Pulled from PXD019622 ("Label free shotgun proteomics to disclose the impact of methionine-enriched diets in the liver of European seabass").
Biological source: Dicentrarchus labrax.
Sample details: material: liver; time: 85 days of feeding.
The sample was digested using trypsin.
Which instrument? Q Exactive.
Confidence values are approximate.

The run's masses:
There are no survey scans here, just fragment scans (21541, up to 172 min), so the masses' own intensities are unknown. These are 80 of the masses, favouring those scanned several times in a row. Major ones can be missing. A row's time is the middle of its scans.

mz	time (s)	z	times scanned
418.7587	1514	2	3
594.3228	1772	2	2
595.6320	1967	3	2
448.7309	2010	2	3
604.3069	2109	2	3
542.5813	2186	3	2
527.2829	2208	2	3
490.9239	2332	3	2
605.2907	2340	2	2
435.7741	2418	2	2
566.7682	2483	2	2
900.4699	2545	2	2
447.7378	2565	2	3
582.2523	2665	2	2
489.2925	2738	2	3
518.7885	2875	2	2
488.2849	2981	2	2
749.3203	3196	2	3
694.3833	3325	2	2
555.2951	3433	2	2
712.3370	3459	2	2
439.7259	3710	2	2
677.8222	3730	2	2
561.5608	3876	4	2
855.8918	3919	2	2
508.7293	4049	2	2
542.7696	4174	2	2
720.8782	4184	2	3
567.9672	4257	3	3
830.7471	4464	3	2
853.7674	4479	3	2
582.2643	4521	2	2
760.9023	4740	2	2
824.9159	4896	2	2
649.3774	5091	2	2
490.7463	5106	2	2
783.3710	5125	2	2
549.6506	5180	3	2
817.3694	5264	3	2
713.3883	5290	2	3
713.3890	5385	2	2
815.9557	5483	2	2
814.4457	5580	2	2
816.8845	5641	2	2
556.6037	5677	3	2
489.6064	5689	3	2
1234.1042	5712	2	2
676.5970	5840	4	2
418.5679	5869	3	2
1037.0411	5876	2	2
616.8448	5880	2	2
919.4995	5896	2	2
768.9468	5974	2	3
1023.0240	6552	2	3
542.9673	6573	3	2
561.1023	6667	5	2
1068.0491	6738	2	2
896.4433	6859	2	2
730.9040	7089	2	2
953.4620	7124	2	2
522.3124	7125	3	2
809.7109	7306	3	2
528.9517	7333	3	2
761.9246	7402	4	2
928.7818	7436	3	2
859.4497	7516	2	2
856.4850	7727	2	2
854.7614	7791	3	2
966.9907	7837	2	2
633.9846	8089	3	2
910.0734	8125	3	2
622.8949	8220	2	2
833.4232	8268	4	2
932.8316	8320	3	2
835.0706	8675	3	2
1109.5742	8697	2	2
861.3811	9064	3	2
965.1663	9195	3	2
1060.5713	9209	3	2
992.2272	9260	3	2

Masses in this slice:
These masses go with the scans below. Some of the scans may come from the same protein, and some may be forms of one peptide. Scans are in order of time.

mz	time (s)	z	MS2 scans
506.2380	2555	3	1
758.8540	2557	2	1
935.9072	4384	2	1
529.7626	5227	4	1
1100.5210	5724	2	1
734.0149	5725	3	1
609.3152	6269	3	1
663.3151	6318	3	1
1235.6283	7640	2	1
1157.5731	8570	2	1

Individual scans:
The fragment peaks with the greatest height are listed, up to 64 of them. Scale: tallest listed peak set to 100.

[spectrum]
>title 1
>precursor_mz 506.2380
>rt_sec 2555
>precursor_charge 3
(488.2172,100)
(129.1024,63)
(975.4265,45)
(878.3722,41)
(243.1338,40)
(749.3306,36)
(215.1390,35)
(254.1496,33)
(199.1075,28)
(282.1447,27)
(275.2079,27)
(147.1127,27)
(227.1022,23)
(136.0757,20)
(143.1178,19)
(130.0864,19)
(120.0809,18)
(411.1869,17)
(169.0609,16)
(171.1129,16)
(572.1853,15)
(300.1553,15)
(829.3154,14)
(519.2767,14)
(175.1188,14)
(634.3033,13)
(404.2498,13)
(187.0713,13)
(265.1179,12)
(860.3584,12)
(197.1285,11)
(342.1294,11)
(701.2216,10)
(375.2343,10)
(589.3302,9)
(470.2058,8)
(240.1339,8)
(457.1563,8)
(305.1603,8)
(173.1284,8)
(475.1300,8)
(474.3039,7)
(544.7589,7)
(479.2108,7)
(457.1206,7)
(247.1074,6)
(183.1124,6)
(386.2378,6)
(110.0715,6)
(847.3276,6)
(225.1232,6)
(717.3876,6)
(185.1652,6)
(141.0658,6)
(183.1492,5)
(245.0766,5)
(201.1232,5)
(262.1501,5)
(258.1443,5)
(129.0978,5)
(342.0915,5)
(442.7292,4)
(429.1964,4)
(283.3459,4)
Candidates, best first:
#1 EGLELPEDDDEKK (confidence 99%)
Source protein: a variant or close relative of Heat shock protein 90, alpha (cytosolic), class B member 1 (A0A8C4IHT6)
What each peak is:
ion	m/z
y1	147.1127
y2	275.2079
y3	404.2498
y4	519.2767
y5	634.3033
y6	749.3306
y7	878.3722
y8	975.4265
y8(2+)	488.2172
y9(2+)	544.7589
b2	187.0713
b3	300.1553
b4	429.1964
y1-H2O	129.1024
y1-NH3	130.0864
y3-H2O	386.2378
y7-H2O	860.3584
y8-H2O(2+)	479.2108
b2-H2O	169.0609
b3-H2O	282.1447
b4-H2O	411.1869
internal-GL-CO	143.1178
internal-GL	171.1129
internal-PE-CO	199.1075
internal-LE-CO	215.1390
internal-LE-H2O	225.1232
internal-PE	227.1022
internal-EK-H2O	240.1339
internal-LE	243.1338
internal-ED	245.0766
internal-EK	258.1443
internal-PED	342.1294
internal-PEDD	457.1563
internal-EDDD	475.1300
internal-PEDDD	572.1853
internal-PEDDDE	701.2216

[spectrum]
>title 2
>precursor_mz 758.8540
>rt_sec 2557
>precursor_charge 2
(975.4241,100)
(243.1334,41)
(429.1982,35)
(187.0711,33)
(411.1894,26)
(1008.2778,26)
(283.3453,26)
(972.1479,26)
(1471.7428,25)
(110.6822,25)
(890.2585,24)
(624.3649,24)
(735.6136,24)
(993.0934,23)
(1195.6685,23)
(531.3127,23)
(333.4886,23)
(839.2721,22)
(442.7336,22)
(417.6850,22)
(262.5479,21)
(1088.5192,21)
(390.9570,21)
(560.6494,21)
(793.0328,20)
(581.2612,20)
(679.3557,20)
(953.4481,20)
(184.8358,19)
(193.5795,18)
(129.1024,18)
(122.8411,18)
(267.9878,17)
Same neutral mass as scan 1, in a different charge state and at about the same time. Shared peaks include scan 1's b2, b4 and y8.
Candidates, best first:
#1 EGLELPEDDDEKK (confidence 90%)
Source protein: a variant or close relative of Heat shock protein 90, alpha (cytosolic), class B member 1 (A0A8C4IHT6)
What each peak is:
ion	m/z
y8	975.4241
y9	1088.5192
b2	187.0711
b4	429.1982
y1-H2O	129.1024
b4-H2O	411.1894

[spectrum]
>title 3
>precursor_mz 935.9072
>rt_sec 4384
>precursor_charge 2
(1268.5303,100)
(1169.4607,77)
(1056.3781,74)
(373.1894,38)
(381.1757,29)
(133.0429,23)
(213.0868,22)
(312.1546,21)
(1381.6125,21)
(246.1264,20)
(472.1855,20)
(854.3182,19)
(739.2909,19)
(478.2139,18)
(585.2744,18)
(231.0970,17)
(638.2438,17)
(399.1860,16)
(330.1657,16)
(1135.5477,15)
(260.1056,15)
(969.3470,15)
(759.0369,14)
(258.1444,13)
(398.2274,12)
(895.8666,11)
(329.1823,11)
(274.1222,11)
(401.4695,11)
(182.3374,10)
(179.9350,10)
Candidates, best first:
#1 ETVC(+57.02)IVLSDDTC(+57.02)SDEK (confidence 99%)
Source protein: Transitional endoplasmic reticulum ATPase (vcp, A0A8C4HW56)
What each peak is:
ion	m/z
y4	478.2139
y5	638.2438
y6	739.2909
y7	854.3182
y8	969.3470
y9	1056.3781
y10	1169.4607
y11	1268.5303
y12	1381.6125
b2	231.0970
b3	330.1657
y2-H2O	258.1444
b2-H2O	213.0868
b3-H2O	312.1546
b4-H2O	472.1855
b5-H2O	585.2744
internal-C(+57.02)I-CO	246.1264
internal-VC(+57.02)	260.1056
internal-C(+57.02)I	274.1222
internal-VC(+57.02)I	373.1894
C(cam) immonium	133.0429

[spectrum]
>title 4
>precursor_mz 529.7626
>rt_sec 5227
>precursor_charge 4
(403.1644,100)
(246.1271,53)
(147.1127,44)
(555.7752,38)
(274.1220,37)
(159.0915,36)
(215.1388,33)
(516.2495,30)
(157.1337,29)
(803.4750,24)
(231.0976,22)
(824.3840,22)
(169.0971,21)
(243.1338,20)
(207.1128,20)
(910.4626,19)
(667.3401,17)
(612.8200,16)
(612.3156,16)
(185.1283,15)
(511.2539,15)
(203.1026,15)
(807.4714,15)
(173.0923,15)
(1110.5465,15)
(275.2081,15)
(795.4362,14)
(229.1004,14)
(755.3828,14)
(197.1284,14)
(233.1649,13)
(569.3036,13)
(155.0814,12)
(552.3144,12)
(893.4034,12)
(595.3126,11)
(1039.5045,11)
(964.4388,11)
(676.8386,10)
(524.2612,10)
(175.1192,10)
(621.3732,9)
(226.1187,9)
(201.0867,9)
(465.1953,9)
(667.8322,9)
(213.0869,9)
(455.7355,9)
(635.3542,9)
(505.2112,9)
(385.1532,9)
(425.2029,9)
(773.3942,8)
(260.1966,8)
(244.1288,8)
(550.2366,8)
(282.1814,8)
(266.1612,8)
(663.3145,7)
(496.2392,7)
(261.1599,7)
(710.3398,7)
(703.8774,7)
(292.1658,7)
Candidates, best first:
#1 C(+57.02)LELFTELAEDKDNYKK (confidence 99%)
Source protein: a variant or close relative of Heat shock protein 90, alpha (cytosolic), class B member 1 (A0A8C4IHT6)
What each peak is:
ion	m/z
y1	147.1127
y2	275.2081
y4	552.3144
y5	667.3401
y6	795.4362
y7	910.4626
y7(2+)	455.7355
y8	1039.5045
y9	1110.5465
y9(2+)	555.7752
y10(2+)	612.3156
y11(2+)	676.8386
b2	274.1220
b3	403.1644
b4	516.2495
b5	663.3145
b7	893.4034
y8-H2O(2+)	511.2539
y11-H2O(2+)	667.8322
b3-H2O	385.1532
a2	246.1271
internal-LA-CO	157.1337
internal-AE-CO	173.0923
internal-LA	185.1283
internal-AE	201.0867
internal-TE-CO	203.1026
internal-TE-H2O	213.0869
internal-LE-CO	215.1388
internal-TE	231.0976
internal-LF-CO	233.1649
internal-LE	243.1338
internal-DK	244.1288
internal-LF	261.1599
internal-YK	292.1658
y10(2+) 13C	612.8200

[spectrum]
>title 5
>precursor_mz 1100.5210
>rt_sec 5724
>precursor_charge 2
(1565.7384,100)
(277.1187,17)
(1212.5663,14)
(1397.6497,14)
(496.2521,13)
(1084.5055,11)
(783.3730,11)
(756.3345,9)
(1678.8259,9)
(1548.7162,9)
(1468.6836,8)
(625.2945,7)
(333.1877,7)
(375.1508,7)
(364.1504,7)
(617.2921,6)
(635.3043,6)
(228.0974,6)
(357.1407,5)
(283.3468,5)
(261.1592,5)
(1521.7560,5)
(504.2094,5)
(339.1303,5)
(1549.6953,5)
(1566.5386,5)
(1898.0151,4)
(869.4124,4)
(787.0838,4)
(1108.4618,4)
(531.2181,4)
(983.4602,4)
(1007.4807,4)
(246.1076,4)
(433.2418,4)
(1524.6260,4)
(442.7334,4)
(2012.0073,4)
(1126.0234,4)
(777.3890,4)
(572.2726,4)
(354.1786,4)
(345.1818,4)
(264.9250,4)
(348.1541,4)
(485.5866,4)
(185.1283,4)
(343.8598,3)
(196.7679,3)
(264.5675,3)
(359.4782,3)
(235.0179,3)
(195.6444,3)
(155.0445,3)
Candidates, best first:
#1 FESSALPAGQQTNLMEYASR (confidence 99%)
Source protein: Heat shock protein 75 kDa, mitochondrial (trap1, A0A8P4GB56)
What each peak is:
ion	m/z
y3	333.1877
y4	496.2521
y5	625.2945
y6	756.3345
y7	869.4124
y8	983.4602
y9	1084.5055
y10	1212.5663
y12	1397.6497
y13	1468.6836
y14	1565.7384
y14(2+)	783.3730
y15	1678.8259
b2	277.1187
b3	364.1504
b6	635.3043
y14-NH3	1548.7162
b5-H2O	504.2094
b6-H2O	617.2921
internal-AL	185.1283
internal-SSA-H2O	228.0974
internal-SSA	246.1076
internal-PAGQ	354.1786
internal-ESSA	375.1508

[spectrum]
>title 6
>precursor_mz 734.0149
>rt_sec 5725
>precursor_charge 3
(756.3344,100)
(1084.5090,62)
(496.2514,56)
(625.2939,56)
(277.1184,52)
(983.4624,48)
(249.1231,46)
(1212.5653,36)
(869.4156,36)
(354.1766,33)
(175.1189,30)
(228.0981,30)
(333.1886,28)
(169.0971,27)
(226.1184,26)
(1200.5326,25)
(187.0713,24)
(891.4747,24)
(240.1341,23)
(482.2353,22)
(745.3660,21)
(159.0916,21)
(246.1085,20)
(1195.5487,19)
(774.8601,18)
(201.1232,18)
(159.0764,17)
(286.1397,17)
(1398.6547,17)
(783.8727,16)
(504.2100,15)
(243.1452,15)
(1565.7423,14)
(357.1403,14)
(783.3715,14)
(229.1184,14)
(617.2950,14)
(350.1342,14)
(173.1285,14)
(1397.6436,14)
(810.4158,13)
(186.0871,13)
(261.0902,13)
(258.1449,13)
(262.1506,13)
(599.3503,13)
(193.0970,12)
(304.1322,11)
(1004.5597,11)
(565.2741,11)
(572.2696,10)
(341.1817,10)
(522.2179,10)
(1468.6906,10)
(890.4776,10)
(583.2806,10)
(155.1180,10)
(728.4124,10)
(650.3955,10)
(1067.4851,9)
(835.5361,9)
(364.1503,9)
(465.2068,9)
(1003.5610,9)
The same neutral mass as scan 5, at another charge and at about the same time. The peaks in common include scan 5's y7, y8, y9, y10, y12, y13, y14 and y14(2+).
Candidates, best first:
#1 FESSALPAGQQTNLMEYASR (confidence 99%)
Source protein: Heat shock protein 75 kDa, mitochondrial (trap1, A0A8P4GB56)
What each peak is:
ion	m/z
y1	175.1189
y2	262.1506
y3	333.1886
y4	496.2514
y5	625.2939
y6	756.3344
y7	869.4156
y8	983.4624
y9	1084.5090
y10	1212.5653
y12	1397.6436
y13	1468.6906
y14	1565.7423
y14(2+)	783.3715
b2	277.1184
b3	364.1503
b5	522.2179
y9-NH3	1067.4851
y10-NH3	1195.5487
y14-NH3(2+)	774.8601
b5-H2O	504.2100
b6-H2O	617.2950
a2	249.1231
internal-SA	159.0764
internal-PA	169.0971
internal-GQ	186.0871
internal-PAG	226.1184
internal-SSA-H2O	228.0981
internal-SSA	246.1085
internal-ME	261.0902
internal-PAGQ	354.1766
internal-PAGQQ	482.2353
internal-PAGQQT	583.2806
y14(2+) 13C	783.8727
y12 13C	1398.6547

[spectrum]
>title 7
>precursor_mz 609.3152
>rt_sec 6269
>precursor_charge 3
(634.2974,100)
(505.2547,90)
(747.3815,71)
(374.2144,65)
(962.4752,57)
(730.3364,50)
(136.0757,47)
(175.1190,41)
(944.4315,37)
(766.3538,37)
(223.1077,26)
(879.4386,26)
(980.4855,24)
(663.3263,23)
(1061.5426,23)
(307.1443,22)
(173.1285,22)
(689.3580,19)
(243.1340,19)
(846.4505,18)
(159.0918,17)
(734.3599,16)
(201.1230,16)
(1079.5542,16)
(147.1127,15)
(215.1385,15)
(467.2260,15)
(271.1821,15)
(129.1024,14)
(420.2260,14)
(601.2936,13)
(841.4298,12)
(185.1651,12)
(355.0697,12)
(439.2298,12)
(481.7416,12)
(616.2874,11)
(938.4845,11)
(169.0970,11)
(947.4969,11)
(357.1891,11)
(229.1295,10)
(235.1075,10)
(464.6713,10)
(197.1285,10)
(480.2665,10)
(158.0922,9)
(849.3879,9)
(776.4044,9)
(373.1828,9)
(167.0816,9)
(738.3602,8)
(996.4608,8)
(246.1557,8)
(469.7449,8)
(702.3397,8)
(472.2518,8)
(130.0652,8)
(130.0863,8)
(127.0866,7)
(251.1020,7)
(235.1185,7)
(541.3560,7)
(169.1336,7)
Candidates, best first:
#1 LDTHPAMITVLEMGAAR (confidence 98%)
Source protein: Heat shock protein 75 kDa, mitochondrial (trap1, A0A8P4GB56)
What each peak is:
ion	m/z
y1	175.1190
y2	246.1557
y4	374.2144
y5	505.2547
y6	634.2974
y7	747.3815
y8	846.4505
y9	947.4969
b4	467.2260
b7	766.3538
b8	879.4386
b9	980.4855
b10	1079.5542
y1-NH3	158.0922
y2-NH3	229.1295
y4-NH3	357.1891
y6-H2O	616.2874
b9-H2O	962.4752
b9-H2O(2+)	481.7416
b10-H2O	1061.5426
a2	201.1230
a4	439.2298
a7	738.3602
internal-PA	169.0970
internal-IT-H2O	197.1285
internal-IT	215.1385
internal-HP	235.1185
internal-LE	243.1340

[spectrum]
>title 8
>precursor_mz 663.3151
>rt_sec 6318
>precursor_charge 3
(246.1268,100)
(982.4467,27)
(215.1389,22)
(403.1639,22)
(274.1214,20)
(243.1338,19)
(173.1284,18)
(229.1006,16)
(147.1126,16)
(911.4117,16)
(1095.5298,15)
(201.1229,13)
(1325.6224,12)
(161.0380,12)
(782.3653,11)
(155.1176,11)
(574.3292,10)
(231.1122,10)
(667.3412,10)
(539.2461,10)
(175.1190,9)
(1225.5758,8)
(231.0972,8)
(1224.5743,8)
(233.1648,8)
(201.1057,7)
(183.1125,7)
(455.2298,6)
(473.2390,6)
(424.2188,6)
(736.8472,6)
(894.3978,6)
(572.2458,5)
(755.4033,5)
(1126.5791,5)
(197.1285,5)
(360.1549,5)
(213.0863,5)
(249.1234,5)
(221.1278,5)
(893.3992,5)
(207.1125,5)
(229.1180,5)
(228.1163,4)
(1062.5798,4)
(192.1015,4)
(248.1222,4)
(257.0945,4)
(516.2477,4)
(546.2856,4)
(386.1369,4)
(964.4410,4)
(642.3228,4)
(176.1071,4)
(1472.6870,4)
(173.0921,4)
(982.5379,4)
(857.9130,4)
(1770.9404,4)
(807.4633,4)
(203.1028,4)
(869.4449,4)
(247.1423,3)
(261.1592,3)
Compared with scan 4, this peptide measures about 128.10 Da lighter. The peaks in common include that scan's b2, b3, b4, b7 and y1. Moved by the same mass: that scan's y4 to 424.2188 (y3 here), y5 to 539.2461 (y4 here), y6 to 667.3412 (y5 here), y7 to 782.3653 (y6 here), y8 to 911.4117 (y7 here).
Candidates, best first:
#1 C(+57.02)LELFTELAEDKDNYK (confidence 99%)
Source protein: a variant or close relative of Heat shock protein 90, alpha (cytosolic), class B member 1 (A0A8C4IHT6)
What each peak is:
ion	m/z
y1	147.1126
y3	424.2188
y4	539.2461
y5	667.3412
y6	782.3653
y7	911.4117
y8	982.4467
y9	1095.5298
y10	1224.5743
y11	1325.6224
y12	1472.6870
y12(2+)	736.8472
y14(2+)	857.9130
b2	274.1214
b3	403.1639
b4	516.2477
b7	893.3992
y8-H2O	964.4410
a2	246.1268
internal-TE-CO	203.1028
internal-TE-H2O	213.0863
internal-LE-CO	215.1389
internal-FT-CO	221.1278
internal-TE	231.0972
internal-FT-H2O	231.1122
internal-LF-CO	233.1648
internal-LE	243.1338
internal-FT	249.1234
internal-LF	261.1592
y10 13C	1225.5758

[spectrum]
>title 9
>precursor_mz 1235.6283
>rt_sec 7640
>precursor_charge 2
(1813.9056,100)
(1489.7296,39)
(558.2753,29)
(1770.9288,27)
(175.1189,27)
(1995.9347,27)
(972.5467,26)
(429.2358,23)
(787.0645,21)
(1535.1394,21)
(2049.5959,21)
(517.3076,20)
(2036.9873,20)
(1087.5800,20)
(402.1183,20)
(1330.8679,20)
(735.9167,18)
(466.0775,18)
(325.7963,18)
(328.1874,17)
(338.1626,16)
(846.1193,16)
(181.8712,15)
Candidates, best first:
#1 ETVVEVPNISWEDIGGLDDVKR (confidence 90%)
Source protein: Transitional endoplasmic reticulum ATPase (vcp, A0A8C4HW56)
What each peak is:
ion	m/z
y1	175.1189
y4	517.3076
y9	972.5467
y10	1087.5800
y13	1489.7296
y16	1813.9056
b4	429.2358
b5	558.2753
internal-VVE	328.1874

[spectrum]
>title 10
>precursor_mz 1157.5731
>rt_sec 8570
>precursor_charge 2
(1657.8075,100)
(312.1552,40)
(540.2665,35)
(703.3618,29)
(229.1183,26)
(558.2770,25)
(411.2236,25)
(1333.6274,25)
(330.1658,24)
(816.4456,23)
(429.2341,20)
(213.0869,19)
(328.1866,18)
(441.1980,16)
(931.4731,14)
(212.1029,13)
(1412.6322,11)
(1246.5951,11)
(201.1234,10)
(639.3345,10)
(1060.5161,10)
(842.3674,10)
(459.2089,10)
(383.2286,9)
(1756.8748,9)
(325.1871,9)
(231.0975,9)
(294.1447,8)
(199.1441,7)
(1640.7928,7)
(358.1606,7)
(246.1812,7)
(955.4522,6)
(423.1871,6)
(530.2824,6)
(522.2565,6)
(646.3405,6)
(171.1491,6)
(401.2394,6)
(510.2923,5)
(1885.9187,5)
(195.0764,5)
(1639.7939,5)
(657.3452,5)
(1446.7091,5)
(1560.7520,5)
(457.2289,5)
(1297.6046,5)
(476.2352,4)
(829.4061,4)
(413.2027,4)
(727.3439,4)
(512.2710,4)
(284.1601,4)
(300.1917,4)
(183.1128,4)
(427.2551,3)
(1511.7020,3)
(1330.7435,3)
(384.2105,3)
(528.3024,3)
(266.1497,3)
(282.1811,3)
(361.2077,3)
Relative to scan 9, the neutral mass is about 156.11 Da lighter. Recurring here: that scan's b4 and b5. Moved by the same mass: scan 9's y9 to 816.4456 (y8 here), y10 to 931.4731 (y9 here), y13 to 1333.6274 (y12 here), y16 to 1657.8075 (y15 here).
Candidates, best first:
#1 ETVVEVPNISWEDIGGLDDVK (confidence 99%)
Source protein: Transitional endoplasmic reticulum ATPase (vcp, A0A8C4HW56)
What each peak is:
ion	m/z
y2	246.1812
y3	361.2077
y4	476.2352
y6	646.3405
y7	703.3618
y8	816.4456
y9	931.4731
y10	1060.5161
y11	1246.5951
y12	1333.6274
y13	1446.7091
y14	1560.7520
y15	1657.8075
y15(2+)	829.4061
y16	1756.8748
y17	1885.9187
b2	231.0975
b3	330.1658
b4	429.2341
b5	558.2770
b6	657.3452
y4-NH3	459.2089
y15-H2O	1639.7939
y15-NH3	1640.7928
b2-H2O	213.0869
b3-H2O	312.1552
b4-H2O	411.2236
b5-H2O	540.2665
b6-H2O	639.3345
a4	401.2394
a5	530.2824
internal-VV-CO	171.1491
internal-TV-H2O	183.1128
internal-VV	199.1441
internal-TV	201.1234
internal-PN	212.1029
internal-VE	229.1183
internal-TVV-H2O	282.1811
internal-TVV	300.1917
internal-PNI	325.1871
internal-VVE	328.1866
internal-EDI	358.1606
internal-VVEV	427.2551
internal-PNISWE	727.3439

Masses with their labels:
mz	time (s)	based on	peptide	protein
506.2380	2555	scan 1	EGLELPEDDDEKK	a variant or close relative of Heat shock protein 90, alpha (cytosolic), class B member 1 (A0A8C4IHT6)
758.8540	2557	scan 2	EGLELPEDDDEKK	a variant or close relative of Heat shock protein 90, alpha (cytosolic), class B member 1 (A0A8C4IHT6)
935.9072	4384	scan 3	ETVC(+57.02)IVLSDDTC(+57.02)SDEK	vcp
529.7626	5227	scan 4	C(+57.02)LELFTELAEDKDNYKK	a variant or close relative of Heat shock protein 90, alpha (cytosolic), class B member 1 (A0A8C4IHT6)
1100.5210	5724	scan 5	FESSALPAGQQTNLMEYASR	trap1
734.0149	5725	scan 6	FESSALPAGQQTNLMEYASR	trap1
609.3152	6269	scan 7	LDTHPAMITVLEMGAAR	trap1
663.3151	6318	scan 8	C(+57.02)LELFTELAEDKDNYK	a variant or close relative of Heat shock protein 90, alpha (cytosolic), class B member 1 (A0A8C4IHT6)
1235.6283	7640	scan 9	ETVVEVPNISWEDIGGLDDVKR	vcp
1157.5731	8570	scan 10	ETVVEVPNISWEDIGGLDDVK	vcp

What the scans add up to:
- Scans 1, 2, 4 and 8: 3 peptides of Heat shock protein 90, alpha (cytosolic), class B member 1 (A0A8C4IHT6) or of its close relatives.
- Scans 3, 9 and 10: 3 peptides of Transitional endoplasmic reticulum ATPase (vcp, A0A8C4HW56). These scans cover residues 79-94 and 479-500 of its 819 residues.
- Scans 5, 6 and 7: 2 peptides of Heat shock protein 75 kDa, mitochondrial (trap1, A0A8P4GB56). These scans cover residues 485-504 and 618-634 of its 719 residues.